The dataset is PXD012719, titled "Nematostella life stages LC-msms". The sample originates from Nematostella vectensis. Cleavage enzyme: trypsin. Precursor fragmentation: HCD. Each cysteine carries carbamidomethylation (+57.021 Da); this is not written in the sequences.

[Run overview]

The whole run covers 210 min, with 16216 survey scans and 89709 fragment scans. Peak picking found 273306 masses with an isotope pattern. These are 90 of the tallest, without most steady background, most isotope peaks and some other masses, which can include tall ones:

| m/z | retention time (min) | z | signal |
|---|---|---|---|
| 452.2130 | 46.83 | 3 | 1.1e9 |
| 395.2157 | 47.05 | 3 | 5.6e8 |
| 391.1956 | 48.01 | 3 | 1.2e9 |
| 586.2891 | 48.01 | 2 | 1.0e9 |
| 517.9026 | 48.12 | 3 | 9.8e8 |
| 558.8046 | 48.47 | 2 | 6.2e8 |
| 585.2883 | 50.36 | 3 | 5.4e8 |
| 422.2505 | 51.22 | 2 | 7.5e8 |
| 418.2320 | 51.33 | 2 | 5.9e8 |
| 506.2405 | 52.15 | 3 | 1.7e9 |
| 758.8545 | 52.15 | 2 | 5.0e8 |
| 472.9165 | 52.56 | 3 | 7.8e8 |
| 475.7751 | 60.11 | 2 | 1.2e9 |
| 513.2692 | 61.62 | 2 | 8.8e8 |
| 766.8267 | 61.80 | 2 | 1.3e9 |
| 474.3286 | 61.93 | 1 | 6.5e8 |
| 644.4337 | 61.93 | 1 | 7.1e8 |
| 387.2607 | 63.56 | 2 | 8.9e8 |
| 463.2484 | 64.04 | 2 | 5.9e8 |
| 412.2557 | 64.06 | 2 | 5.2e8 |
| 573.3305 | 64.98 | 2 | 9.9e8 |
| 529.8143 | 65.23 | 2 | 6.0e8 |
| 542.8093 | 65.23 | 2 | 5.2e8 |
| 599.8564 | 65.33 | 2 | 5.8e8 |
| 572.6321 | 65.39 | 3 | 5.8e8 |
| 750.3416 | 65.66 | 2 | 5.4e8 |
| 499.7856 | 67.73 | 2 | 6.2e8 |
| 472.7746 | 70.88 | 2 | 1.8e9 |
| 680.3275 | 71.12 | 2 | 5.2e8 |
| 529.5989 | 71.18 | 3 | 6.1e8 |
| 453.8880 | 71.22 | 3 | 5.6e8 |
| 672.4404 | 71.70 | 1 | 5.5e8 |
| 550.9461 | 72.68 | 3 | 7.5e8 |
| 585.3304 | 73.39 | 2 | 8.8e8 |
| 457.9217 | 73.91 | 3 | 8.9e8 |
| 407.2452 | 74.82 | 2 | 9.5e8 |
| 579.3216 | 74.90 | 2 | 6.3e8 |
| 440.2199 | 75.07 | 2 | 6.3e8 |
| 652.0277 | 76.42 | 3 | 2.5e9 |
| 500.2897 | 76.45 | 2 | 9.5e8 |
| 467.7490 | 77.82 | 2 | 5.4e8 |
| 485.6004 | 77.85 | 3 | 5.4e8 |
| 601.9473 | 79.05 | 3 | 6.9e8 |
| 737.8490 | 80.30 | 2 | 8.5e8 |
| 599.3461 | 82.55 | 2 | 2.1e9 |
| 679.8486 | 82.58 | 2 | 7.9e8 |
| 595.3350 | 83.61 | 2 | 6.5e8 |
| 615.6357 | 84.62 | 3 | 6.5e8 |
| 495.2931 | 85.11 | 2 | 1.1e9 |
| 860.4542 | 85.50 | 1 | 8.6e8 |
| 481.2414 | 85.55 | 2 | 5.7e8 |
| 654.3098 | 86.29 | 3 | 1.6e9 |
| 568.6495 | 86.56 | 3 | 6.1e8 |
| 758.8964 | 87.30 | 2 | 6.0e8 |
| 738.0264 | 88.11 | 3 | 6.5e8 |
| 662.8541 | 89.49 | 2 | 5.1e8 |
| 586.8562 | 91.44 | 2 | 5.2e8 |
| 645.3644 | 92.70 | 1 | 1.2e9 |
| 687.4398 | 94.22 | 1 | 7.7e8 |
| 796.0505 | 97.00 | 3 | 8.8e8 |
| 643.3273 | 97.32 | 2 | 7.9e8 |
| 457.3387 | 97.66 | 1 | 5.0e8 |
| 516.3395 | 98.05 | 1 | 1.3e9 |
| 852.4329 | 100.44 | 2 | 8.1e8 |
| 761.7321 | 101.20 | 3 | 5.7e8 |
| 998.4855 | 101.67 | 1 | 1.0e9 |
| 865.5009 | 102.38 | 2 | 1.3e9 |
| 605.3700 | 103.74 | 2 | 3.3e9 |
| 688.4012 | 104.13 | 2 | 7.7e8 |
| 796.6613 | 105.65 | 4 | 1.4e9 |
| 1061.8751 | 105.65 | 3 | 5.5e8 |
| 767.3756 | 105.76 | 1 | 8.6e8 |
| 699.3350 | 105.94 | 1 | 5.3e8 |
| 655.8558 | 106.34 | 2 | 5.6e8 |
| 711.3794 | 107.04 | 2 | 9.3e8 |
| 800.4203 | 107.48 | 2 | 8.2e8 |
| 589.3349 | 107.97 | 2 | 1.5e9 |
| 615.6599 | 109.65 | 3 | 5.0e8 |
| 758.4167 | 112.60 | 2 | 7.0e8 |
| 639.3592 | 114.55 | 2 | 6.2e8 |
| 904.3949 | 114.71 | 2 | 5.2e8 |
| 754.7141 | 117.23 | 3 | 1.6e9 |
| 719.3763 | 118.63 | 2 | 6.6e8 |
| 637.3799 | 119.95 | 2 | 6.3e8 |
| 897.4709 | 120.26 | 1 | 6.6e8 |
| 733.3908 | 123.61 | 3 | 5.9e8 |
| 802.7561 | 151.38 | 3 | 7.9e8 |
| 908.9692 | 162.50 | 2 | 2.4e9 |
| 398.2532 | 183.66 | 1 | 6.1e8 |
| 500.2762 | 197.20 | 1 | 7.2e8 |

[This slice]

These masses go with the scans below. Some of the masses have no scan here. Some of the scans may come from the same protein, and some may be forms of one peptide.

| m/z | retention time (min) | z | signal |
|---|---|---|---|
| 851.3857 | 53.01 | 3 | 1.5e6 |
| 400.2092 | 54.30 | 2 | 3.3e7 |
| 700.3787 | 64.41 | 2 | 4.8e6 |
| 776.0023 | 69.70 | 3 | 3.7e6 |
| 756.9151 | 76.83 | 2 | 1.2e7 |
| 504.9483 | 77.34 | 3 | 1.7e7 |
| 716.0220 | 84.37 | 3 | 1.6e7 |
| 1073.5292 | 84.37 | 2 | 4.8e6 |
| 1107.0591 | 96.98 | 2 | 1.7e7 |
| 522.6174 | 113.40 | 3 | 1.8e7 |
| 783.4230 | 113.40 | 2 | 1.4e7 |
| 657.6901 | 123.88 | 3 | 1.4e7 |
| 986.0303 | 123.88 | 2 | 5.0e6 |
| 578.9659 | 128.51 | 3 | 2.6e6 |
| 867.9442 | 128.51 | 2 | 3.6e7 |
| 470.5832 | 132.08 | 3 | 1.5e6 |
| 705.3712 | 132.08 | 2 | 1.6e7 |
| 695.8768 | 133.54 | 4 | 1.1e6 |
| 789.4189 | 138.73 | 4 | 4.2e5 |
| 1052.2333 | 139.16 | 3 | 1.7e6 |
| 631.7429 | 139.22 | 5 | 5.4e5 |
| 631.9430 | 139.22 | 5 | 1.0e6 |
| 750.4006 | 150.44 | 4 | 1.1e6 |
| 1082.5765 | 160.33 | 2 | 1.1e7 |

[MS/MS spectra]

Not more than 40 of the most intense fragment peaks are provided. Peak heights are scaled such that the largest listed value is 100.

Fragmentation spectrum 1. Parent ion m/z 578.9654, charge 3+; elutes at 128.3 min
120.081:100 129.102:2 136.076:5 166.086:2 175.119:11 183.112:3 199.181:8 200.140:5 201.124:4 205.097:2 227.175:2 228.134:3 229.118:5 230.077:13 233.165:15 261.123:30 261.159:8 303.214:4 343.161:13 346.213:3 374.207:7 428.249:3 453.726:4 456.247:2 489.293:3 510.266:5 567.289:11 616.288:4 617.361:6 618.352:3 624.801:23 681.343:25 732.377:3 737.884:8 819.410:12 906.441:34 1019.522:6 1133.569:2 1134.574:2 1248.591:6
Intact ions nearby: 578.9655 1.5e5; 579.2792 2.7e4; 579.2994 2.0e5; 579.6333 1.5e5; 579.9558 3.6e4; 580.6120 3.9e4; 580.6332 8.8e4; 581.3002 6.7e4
Interpretation: [+42.0106]-AFLIDNLSSDQWKR
Reliability: 99%
Lower-ranked matches: nothing close
Protein: Uncharacterized protein (NEMVEDRAFT_v1g243872, A7SA07)
Peak identities:
120.081: F immonium
175.119: y1
183.112: int. LS-H2O
199.181: int. LI-CO
200.140: int. NL-CO
201.124: int. LS
227.175: int. LI
228.134: int. NL
229.118: int. ID
230.077: int. DN
233.165: int. FL-CO
261.123: b2
261.159: int. FL
303.214: y2
343.161: int. IDN
346.213: a3
374.207: b3
453.726: y7++
456.247: int. LIDN
489.293: y3
510.266: y8++
567.289: y9++
616.288: y10-NH3++
624.801: y10++
681.343: y11++
732.377: y5
737.884: y12++
819.410: y6
906.441: y7
1019.522: y8
1133.569: y9
1134.574: y9 isotope
1248.591: y10

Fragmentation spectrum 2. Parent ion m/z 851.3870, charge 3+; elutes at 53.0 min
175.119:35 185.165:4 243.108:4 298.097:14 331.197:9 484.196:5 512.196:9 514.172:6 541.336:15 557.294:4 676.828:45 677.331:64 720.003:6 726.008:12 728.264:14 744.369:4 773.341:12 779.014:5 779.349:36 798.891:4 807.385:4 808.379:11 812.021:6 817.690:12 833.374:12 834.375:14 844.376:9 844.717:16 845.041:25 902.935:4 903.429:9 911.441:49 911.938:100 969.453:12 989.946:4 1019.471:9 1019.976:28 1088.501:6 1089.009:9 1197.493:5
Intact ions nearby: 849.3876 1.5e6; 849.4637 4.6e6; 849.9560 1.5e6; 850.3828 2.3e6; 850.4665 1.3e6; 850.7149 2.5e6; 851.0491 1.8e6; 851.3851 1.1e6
Interpretation: VDCHTDPEKDGYREYLVCHR with an M+3 precursor
Reliability: 85%
Lower-ranked matches: nothing close
Protein: Uncharacterized protein (NEMVEDRAFT_v1g243872, A7SA07)
Peak identities:
175.119: y1
484.196: a4
512.196: b4
514.172: int. DCHT
676.828: y10++
677.331: y10++ isotope
728.264: b6
779.014: y18+++
779.349: y18+++ isotope
844.376: parent-H2O+++
844.717: parent-NH3+++
902.935: y14-NH3++
903.429: y14-NH3++ isotope
911.441: y14++
911.938: y14++ isotope
989.946: b16++
1019.471: y16++
1019.976: y16++ isotope
1197.493: b10

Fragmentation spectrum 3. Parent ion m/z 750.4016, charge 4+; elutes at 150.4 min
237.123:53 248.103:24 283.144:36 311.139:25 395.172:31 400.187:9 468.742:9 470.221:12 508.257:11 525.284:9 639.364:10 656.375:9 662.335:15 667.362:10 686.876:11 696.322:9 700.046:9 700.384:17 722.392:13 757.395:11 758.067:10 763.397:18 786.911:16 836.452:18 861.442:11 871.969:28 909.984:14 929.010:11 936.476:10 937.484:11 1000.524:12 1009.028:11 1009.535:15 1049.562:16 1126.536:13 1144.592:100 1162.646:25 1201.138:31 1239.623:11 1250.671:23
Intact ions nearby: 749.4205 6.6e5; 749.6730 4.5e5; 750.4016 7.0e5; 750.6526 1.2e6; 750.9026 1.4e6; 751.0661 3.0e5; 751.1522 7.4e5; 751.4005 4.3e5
Interpretation: SPATELISHIISSQKPEPTVGDLVVYFA
Reliability: 90%
Lower-ranked matches: nothing close
Protein: Death domain-containing protein (NEMVEDRAFT_v1g237924, A7RFT1)
Peak identities:
237.123: y2
283.144: int. YF-CO
311.139: int. YF
400.187: y3
468.742: b9++
470.221: int. PTVGD
525.284: b10++
763.397: b22+++
836.452: b16-H2O++
909.984: b17++
936.476: b9
937.484: b9 isotope
1000.524: b19-NH3++
1009.028: b19++
1009.535: b19++ isotope
1049.562: b10
1144.592: b22++
1162.646: b11
1201.138: b23++
1250.671: b24++

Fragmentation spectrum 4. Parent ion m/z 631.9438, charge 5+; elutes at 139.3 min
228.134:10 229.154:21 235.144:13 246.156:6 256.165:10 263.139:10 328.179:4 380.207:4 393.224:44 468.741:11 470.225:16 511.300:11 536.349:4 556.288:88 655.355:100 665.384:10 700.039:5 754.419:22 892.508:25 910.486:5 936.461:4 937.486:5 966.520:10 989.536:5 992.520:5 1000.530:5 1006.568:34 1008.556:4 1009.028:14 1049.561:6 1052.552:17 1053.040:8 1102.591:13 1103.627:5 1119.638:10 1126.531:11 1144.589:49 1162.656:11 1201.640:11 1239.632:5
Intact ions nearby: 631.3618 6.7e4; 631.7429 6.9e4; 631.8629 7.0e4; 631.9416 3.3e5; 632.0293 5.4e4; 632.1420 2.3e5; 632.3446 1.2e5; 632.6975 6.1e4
Interpretation: SPATELISHIISSQKPEPTVGDLVVYFAR with an M+1 precursor
Reliability: 90%
Lower-ranked matches: nothing close
Protein: Death domain-containing protein (NEMVEDRAFT_v1g237924, A7RFT1)
Peak identities:
228.134: a3
235.144: int. VY-CO
246.156: y2
263.139: int. VY
328.179: y5++
393.224: y3
468.741: b9++
470.225: int. PTVGD
556.288: y4
655.355: y5
754.419: y6
1000.530: b19-NH3++
1009.028: b19++
1049.561: b10
1144.589: b22++
1162.656: b11

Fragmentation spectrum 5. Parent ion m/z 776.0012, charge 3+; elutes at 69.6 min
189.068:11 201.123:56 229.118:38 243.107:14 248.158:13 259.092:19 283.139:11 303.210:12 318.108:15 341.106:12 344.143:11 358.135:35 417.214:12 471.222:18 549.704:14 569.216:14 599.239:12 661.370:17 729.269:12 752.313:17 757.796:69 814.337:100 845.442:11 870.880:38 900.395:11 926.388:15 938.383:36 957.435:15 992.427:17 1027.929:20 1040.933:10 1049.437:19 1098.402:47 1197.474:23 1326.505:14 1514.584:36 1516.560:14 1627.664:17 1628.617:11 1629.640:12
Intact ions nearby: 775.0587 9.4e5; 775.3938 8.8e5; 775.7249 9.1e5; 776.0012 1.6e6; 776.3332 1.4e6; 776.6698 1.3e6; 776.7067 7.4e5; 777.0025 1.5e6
Interpretation: VEDNQIIGMEVCGECCERK
Reliability: 99%
Lower-ranked matches: nothing close
Protein: Uncharacterized protein (NEMVEDRAFT_v1g243872, A7SA07)
Peak identities:
189.068: int. GM
201.123: a2
229.118: b2
243.107: int. NQ
303.210: y2
318.108: int. GME
344.143: b3
358.135: int. DNQ
549.704: y8++
569.216: b5-NH3
599.239: y9++
729.269: y11++
752.313: y5
757.796: y12++
814.337: y13++
870.880: y14++
926.388: y15-NH3++
938.383: y7
1040.933: y17-NH3++
1049.437: y17++
1098.402: y8
1197.474: y9
1326.505: y10
1514.584: y12
1627.664: y13

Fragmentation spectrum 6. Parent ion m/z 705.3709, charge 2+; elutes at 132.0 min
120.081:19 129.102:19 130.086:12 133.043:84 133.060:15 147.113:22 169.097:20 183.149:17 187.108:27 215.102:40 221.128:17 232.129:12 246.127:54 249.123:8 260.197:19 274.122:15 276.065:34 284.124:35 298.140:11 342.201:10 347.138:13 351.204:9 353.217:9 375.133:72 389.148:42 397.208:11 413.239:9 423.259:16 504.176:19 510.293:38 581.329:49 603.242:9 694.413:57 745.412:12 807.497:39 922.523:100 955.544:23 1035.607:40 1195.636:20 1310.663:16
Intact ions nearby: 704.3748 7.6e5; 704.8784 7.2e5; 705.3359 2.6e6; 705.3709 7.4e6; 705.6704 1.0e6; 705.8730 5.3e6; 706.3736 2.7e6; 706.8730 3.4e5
Interpretation: VDCLDILASYLK
Reliability: 99%
Lower-ranked matches: nothing close
Protein: Death domain-containing protein (NEMVEDRAFT_v1g237924, A7RFT1)
Peak identities:
129.102: y1-H2O
130.086: y1-NH3
133.043: C(cam) immonium
147.113: y1
187.108: a2
215.102: b2
246.127: int. CL-CO
260.197: y2
274.122: int. CL
276.065: int. DC
342.201: int. LDI
347.138: a3
375.133: b3
389.148: int. DCL
413.239: int. DILA
423.259: y3
504.176: int. DCLD
510.293: y4
581.329: y5
603.242: b5
694.413: y6
807.497: y7
922.523: y8
1035.607: y9
1195.636: y10
1310.663: y11

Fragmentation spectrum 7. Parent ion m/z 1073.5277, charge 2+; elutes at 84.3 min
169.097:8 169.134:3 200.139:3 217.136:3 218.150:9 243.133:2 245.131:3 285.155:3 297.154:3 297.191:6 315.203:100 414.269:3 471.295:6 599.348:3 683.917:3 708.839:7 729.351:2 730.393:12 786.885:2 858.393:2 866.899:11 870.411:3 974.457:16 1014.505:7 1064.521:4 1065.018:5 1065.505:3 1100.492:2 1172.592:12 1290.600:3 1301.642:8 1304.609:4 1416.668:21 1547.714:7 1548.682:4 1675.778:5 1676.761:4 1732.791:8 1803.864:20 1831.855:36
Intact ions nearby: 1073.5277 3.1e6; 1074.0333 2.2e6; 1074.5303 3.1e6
Interpretation: LMSIEREDVVEDMQGVPAK
Reliability: 99%
Lower-ranked matches: nothing close
Protein: Death domain-containing protein (NEMVEDRAFT_v1g237924, A7RFT1)
Peak identities:
169.097: int. PA
200.139: y2-H2O
217.136: a2
218.150: y2
243.133: int. IE
245.131: b2
285.155: int. QGV
297.191: y3-H2O
315.203: y3
414.269: y4
471.295: y5
599.348: y6
708.839: b12++
730.393: b6
786.885: y14++
858.393: b15-NH3++
866.899: b15++
974.457: b8
1064.521: parent-H2O++
1065.018: parent-NH3++
1172.592: b10
1301.642: b11
1416.668: b12
1547.714: b13
1675.778: b14
1732.791: b15
1803.864: a16
1831.855: b16

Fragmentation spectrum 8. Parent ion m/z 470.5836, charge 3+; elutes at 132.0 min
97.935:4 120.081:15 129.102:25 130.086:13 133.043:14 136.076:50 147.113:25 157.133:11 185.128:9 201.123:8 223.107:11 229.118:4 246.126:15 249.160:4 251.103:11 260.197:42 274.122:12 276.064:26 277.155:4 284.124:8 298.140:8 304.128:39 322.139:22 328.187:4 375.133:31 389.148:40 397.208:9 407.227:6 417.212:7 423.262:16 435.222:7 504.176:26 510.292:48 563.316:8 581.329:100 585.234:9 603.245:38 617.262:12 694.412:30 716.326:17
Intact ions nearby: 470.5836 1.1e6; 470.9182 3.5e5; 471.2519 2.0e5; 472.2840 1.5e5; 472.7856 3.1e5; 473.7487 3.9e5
The same neutral mass as scan 6, at another charge and at about the same time. The peaks in common include scan 6's b3, b5, y1, y2, y3, y4, y5 and y6.
Interpretation: VDCLDILASYLK
Reliability: 99%
Lower-ranked matches: nothing close
Protein: Death domain-containing protein (NEMVEDRAFT_v1g237924, A7RFT1)
Peak identities:
129.102: y1-H2O
130.086: y1-NH3
133.043: C(cam) immonium
136.076: Y immonium
147.113: y1
157.133: int. LA-CO
185.128: int. LA
201.123: int. LD-CO
223.107: int. SY-CO
229.118: int. LD
246.126: int. CL-CO
249.160: int. YL-CO
251.103: int. SY
260.197: y2
274.122: int. CL
276.064: int. DC
277.155: int. YL
304.128: int. ASY-H2O
322.139: int. ASY
375.133: b3
389.148: int. DCL
423.262: y3
435.222: int. LASY
504.176: int. DCLD
510.292: y4
563.316: y5-H2O
581.329: y5
585.234: b5-H2O
603.245: b5
694.412: y6
716.326: b6

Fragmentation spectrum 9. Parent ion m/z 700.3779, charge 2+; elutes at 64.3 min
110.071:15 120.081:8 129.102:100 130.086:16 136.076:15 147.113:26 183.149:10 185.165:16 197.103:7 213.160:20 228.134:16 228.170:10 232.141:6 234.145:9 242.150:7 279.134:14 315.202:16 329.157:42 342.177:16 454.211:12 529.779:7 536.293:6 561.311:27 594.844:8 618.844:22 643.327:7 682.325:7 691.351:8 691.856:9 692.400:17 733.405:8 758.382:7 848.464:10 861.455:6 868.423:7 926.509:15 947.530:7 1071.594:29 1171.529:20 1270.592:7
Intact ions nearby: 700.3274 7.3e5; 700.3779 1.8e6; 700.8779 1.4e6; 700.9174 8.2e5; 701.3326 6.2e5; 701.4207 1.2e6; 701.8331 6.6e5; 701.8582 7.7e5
Interpretation: GRDPLQGIQRPY
Reliability: 60%
Lower-ranked matches: nothing close
Protein: Uncharacterized protein (NEMVEDRAFT_v1g243872, A7SA07), if the peptide is right
Peak identities:
136.076: Y immonium
197.103: b2-NH3
279.134: y2
329.157: b3
536.293: y9++
561.311: b10++
691.856: parent-NH3++
733.405: y6
861.455: y7
1071.594: y9

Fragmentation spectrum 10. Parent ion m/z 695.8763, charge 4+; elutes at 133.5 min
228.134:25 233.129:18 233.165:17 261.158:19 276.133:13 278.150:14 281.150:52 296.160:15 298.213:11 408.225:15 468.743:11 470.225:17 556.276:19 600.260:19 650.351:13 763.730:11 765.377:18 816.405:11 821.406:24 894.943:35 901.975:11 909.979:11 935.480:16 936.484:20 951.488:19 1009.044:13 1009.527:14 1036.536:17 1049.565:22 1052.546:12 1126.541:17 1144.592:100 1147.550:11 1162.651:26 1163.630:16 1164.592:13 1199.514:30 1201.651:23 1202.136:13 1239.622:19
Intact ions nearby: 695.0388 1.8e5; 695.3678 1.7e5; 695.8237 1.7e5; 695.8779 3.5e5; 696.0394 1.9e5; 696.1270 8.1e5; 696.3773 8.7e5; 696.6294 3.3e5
Compared with scan 3, this peptide measures about 218.10 Da lighter. Recurring here: scan 3's b9, b9++, b10, b11, b17++, b19++ and b22++.
Interpretation: SPATELISHIISSQKPEPTVGDLVVY
Reliability: 90%
Lower-ranked matches: nothing close
Protein: Death domain-containing protein (NEMVEDRAFT_v1g237924, A7RFT1)
Peak identities:
228.134: a3
281.150: y2
468.743: b9++
470.225: int. PTVGD
650.351: y12-NH3++
909.979: b17++
936.484: b9
1009.044: b19++
1049.565: b10
1144.592: b22++
1162.651: b11

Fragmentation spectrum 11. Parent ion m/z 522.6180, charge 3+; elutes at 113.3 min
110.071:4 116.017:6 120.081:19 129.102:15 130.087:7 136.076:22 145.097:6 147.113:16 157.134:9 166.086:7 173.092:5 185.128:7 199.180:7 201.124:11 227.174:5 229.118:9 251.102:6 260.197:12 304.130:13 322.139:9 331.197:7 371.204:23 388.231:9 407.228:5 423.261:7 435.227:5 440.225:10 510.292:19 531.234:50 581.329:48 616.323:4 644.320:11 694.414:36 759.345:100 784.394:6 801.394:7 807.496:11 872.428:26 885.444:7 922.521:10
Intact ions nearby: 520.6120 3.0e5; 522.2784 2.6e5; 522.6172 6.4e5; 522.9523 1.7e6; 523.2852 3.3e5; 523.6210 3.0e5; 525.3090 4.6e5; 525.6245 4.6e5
Against scan 8, this peptide measures about 156.10 Da heavier. Recurring here: that scan's y1, y2, y3, y4, y5 and y6. Moved by the same mass: scan 8's b3 to 531.234 (b4 here), b5 to 759.345 (b6 here), b6 to 872.428 (b7 here).
Interpretation: RVDCLDILASYLK
Reliability: 99%
Lower-ranked matches: nothing close
Protein: Death domain-containing protein (NEMVEDRAFT_v1g237924, A7RFT1)
Peak identities:
120.081: b2-NH3++
129.102: y1-H2O
130.087: y1-NH3
136.076: Y immonium
147.113: y1
157.134: int. LA-CO
185.128: int. LA
199.180: int. IL-CO
201.124: int. LD-CO
227.174: int. IL
229.118: int. LD
251.102: int. SY
260.197: y2
304.130: int. ASY-H2O
322.139: int. ASY
371.204: b3
423.261: y3
435.227: int. LASY
510.292: y4
531.234: b4
581.329: y5
616.323: a5
644.320: b5
694.414: y6
759.345: b6
807.496: y7
872.428: b7
922.521: y8

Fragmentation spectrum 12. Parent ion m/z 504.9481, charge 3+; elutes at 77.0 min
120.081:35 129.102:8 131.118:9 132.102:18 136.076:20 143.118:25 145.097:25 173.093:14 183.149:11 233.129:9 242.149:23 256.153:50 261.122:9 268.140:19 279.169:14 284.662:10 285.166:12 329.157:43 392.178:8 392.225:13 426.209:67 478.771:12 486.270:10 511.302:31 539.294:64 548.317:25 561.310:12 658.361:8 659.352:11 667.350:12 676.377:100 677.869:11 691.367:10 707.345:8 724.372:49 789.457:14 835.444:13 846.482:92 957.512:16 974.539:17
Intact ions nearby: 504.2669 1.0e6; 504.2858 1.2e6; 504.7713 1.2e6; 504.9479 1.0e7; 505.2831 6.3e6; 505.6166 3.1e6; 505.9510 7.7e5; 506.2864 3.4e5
Interpretation: GRDPLQGIQRPYL
Reliability: 99%
Lower-ranked matches: nothing close
Protein: Uncharacterized protein (NEMVEDRAFT_v1g243872, A7SA07)
Peak identities:
132.102: y1
136.076: Y immonium
233.129: int. PY-CO
242.149: int. LQ
261.122: int. PY
285.166: int. QR
329.157: b3
426.209: b4
511.302: a5
539.294: b5
548.317: y4
561.310: b10++
659.352: y5-NH3
667.350: b6
676.377: y5
691.367: b12++
707.345: b7-NH3
724.372: b7
789.457: y6
846.482: y7
957.512: y8-NH3
974.539: y8

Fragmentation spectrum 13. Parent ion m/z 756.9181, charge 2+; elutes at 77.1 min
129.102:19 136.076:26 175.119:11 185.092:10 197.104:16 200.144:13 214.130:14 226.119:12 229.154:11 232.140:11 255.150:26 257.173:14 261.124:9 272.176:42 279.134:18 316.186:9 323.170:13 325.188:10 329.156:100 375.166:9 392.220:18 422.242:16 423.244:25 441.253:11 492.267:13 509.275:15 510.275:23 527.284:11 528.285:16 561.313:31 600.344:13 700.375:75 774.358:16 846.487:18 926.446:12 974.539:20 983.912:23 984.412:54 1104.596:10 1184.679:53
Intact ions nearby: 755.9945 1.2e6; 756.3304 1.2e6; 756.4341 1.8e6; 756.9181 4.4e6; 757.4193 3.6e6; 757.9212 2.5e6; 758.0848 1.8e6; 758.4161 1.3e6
The same neutral mass as scan 12, at another charge and at about the same time. Shared peaks include scan 12's b3, b10++, y7 and y8.
Interpretation: GRDPLQGIQRPYL
Reliability: 85%
Lower-ranked matches: nothing close
Protein: Uncharacterized protein (NEMVEDRAFT_v1g243872, A7SA07)
Peak identities:
136.076: Y immonium
197.104: b2-NH3
214.130: b2
329.156: b3
392.220: y3
561.313: b10++
846.487: y7
974.539: y8
1104.596: b10-NH3
1184.679: y10

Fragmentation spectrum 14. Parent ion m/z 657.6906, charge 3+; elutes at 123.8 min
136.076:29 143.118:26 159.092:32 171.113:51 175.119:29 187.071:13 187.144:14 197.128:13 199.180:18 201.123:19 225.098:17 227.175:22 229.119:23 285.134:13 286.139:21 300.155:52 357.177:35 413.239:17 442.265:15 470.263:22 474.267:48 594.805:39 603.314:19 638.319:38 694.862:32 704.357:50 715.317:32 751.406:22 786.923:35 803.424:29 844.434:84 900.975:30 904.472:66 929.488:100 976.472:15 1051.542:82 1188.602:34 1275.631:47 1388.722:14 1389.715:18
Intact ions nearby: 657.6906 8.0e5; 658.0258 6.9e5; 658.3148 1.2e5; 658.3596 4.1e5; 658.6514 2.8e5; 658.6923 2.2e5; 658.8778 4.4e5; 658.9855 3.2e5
Interpretation: IGIDALLSHFTVTEGIER
Reliability: 99%
Lower-ranked matches: nothing close
Protein: Death domain-containing protein (NEMVEDRAFT_v1g237924, A7RFT1)
Peak identities:
143.118: a2
171.113: b2
175.119: y1
187.071: int. DA
199.180: int. LL-CO
201.123: int. LS
225.098: int. SH
227.175: int. LL
229.119: int. ID
285.134: int. HF
286.139: int. GID
300.155: int. IDA
357.177: int. GIDA
413.239: int. IDAL
442.265: a5
470.263: b5
474.267: y4
594.805: y10++
603.314: y5
638.319: y11++
694.862: y12++
704.357: y6
751.406: y13++
786.923: y14++
803.424: y7
844.434: y15++
900.975: y16++
904.472: y8
929.488: y17++
1051.542: y9
1188.602: y10
1275.631: y11
1388.722: y12
1389.715: y12 isotope

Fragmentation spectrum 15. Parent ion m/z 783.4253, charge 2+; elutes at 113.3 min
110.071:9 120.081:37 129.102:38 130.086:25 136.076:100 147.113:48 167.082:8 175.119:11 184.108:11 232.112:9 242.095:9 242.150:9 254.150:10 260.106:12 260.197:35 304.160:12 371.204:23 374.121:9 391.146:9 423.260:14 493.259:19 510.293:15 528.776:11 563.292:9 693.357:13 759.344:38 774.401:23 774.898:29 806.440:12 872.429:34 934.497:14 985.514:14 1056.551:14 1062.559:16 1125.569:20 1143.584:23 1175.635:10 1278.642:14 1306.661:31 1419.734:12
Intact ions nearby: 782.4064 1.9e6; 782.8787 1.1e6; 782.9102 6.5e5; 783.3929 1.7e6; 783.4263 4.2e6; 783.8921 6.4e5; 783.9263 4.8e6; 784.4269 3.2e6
Same neutral mass as scan 11, in a different charge state and at about the same time. Shared peaks include scan 11's b3, b6, b7, y1, y2, y3 and y4.
Interpretation: RVDCLDILASYLK
Reliability: 99%
Lower-ranked matches: nothing close
Protein: Death domain-containing protein (NEMVEDRAFT_v1g237924, A7RFT1)
Peak identities:
129.102: y1-H2O
130.086: y1-NH3
136.076: Y immonium
147.113: y1
260.197: y2
371.204: b3
423.260: y3
493.259: b8++
510.293: y4
528.776: b9++
563.292: b10-H2O++
759.344: b6
872.429: b7
985.514: b8
1056.551: b9
1125.569: b10-H2O
1143.584: b10
1419.734: b12

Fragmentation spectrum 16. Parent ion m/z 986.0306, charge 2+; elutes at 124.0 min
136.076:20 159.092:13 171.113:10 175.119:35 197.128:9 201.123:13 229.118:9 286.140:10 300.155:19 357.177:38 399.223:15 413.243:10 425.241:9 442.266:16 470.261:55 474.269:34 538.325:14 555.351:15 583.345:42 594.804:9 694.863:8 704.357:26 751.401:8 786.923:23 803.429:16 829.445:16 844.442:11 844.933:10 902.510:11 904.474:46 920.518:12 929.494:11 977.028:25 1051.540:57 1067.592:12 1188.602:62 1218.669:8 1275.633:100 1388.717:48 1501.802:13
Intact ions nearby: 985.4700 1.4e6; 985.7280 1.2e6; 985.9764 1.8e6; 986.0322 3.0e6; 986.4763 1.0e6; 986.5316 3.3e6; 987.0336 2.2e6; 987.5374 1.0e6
Same neutral mass as scan 14, in a different charge state and at about the same time. The peaks in common include that scan's y10++, y11, y12, y12++, y13++, y14++, y15++ and y17++.
Interpretation: IGIDALLSHFTVTEGIER
Reliability: 99%
Lower-ranked matches: nothing close
Protein: Death domain-containing protein (NEMVEDRAFT_v1g237924, A7RFT1)
Peak identities:
171.113: b2
175.119: y1
201.123: int. LS
229.118: int. ID
286.140: int. GID
300.155: int. IDA
357.177: int. GIDA
399.223: b4
442.266: a5
470.261: b5
474.269: y4
555.351: a6
583.345: b6
594.804: y10++
694.863: y12++
704.357: y6
751.401: y13++
786.923: y14++
803.429: y7
844.442: y15++
902.510: b9-H2O
904.474: y8
920.518: b9
929.494: y17++
977.028: parent-H2O++
1051.540: y9
1067.592: b10
1188.602: y10
1275.633: y11
1388.717: y12
1501.802: y13

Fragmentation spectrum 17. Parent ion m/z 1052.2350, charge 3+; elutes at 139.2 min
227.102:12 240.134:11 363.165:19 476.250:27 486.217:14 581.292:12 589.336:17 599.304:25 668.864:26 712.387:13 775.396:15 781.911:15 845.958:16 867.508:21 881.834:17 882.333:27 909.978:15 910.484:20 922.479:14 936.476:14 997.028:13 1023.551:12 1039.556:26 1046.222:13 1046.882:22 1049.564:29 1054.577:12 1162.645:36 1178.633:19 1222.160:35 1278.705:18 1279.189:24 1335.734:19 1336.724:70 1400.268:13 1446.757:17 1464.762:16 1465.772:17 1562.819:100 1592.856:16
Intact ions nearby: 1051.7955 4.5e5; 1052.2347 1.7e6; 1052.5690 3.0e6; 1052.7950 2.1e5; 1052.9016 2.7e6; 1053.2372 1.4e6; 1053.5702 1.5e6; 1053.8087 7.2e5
Against scan 3, this peptide measures about 156.11 Da heavier. Recurring here: scan 3's b9, b10, b11 and b17++.
Interpretation: SPATELISHIISSQKPEPTVGDLVVYFAR
Reliability: 99%
Lower-ranked matches: nothing close
Protein: Death domain-containing protein (NEMVEDRAFT_v1g237924, A7RFT1)
Peak identities:
227.102: int. PE
486.217: b5
581.292: b6-H2O
599.304: b6
668.864: b13++
712.387: b7
781.911: y14++
845.958: y15++
867.508: y7
909.978: b17++
910.484: b17++ isotope
936.476: b9
997.028: y18++
1039.556: y9
1046.222: parent-H2O+++
1049.564: b10
1162.645: b11
1178.633: y21++
1222.160: y22++
1278.705: y23++
1336.724: b13
1446.757: b14-H2O
1464.762: b14
1465.772: y13
1562.819: y14
1592.856: b15

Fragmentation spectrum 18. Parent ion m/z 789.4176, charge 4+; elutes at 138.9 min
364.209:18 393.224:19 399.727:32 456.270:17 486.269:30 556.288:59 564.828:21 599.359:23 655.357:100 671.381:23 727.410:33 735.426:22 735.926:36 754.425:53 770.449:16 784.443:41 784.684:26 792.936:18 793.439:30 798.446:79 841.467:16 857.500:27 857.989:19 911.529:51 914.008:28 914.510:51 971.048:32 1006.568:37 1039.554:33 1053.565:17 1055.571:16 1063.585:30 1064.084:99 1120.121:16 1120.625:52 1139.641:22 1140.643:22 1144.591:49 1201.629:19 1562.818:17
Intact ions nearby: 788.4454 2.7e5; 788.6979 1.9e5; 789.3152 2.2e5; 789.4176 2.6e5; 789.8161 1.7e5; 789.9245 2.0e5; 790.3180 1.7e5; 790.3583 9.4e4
Interpretation: SPATELISHIISSQKPEPTVGDLVVYFAR
Reliability: 90%
Lower-ranked matches: nothing close
Protein: Death domain-containing protein (NEMVEDRAFT_v1g237924, A7RFT1)
Peak identities:
393.224: y3
556.288: y4
655.357: y5
754.425: y6
1039.554: y9
1053.565: y19++
1120.625: y10-H2O
1144.591: b22++
1562.818: y14

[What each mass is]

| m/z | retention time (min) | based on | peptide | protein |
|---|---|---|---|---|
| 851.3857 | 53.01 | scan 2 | VDCHTDPEKDGYREYLVCHR with an M+3 precursor | Uncharacterized protein (A7SA07) |
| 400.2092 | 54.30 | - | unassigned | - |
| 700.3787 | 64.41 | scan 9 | GRDPLQGIQRPY (uncertain) | Uncharacterized protein (A7SA07), if the peptide is right |
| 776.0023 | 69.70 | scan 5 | VEDNQIIGMEVCGECCERK | Uncharacterized protein (A7SA07) |
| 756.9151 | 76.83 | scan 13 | GRDPLQGIQRPYL | Uncharacterized protein (A7SA07) |
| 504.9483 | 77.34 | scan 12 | GRDPLQGIQRPYL | Uncharacterized protein (A7SA07) |
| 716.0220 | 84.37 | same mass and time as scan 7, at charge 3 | LMSIEREDVVEDMQGVPAK | Death domain-containing protein (A7RFT1) |
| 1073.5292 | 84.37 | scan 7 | LMSIEREDVVEDMQGVPAK | Death domain-containing protein (A7RFT1) |
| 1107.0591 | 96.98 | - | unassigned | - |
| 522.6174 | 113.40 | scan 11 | RVDCLDILASYLK | Death domain-containing protein (A7RFT1) |
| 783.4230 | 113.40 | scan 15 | RVDCLDILASYLK | Death domain-containing protein (A7RFT1) |
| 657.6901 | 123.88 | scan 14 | IGIDALLSHFTVTEGIER | Death domain-containing protein (A7RFT1) |
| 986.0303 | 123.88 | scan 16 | IGIDALLSHFTVTEGIER | Death domain-containing protein (A7RFT1) |
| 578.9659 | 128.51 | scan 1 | [+42.0106]-AFLIDNLSSDQWKR | Uncharacterized protein (A7SA07) |
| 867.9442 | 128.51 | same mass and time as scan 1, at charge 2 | [+42.0106]-AFLIDNLSSDQWKR | Uncharacterized protein (A7SA07) |
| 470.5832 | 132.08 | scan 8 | VDCLDILASYLK | Death domain-containing protein (A7RFT1) |
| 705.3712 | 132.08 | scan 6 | VDCLDILASYLK | Death domain-containing protein (A7RFT1) |
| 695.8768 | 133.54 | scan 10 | SPATELISHIISSQKPEPTVGDLVVY | Death domain-containing protein (A7RFT1) |
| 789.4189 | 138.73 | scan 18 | SPATELISHIISSQKPEPTVGDLVVYFAR | Death domain-containing protein (A7RFT1) |
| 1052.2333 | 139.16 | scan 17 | SPATELISHIISSQKPEPTVGDLVVYFAR | Death domain-containing protein (A7RFT1) |
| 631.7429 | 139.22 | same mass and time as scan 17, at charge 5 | SPATELISHIISSQKPEPTVGDLVVYFAR | Death domain-containing protein (A7RFT1) |
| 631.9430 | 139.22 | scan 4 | SPATELISHIISSQKPEPTVGDLVVYFAR with an M+1 precursor | Death domain-containing protein (A7RFT1) |
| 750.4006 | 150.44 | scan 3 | SPATELISHIISSQKPEPTVGDLVVYFA | Death domain-containing protein (A7RFT1) |
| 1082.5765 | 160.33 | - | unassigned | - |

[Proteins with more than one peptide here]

- Scans 1, 2, 5, 12 and 13: 4 peptides of Uncharacterized protein (NEMVEDRAFT_v1g243872, A7SA07). These scans cover residues 2-35, 68-80 and 82-100 of its 100 residues. Scan 9 may belong here too.
- Scans 3, 4, 6, 7, 8, 10, 11, 14, 15, 16, 17 and 18: 7 peptides of Death domain-containing protein (NEMVEDRAFT_v1g237924, A7RFT1). These scans cover residues 480-516, 557-585 and 588-600 of its 634 residues.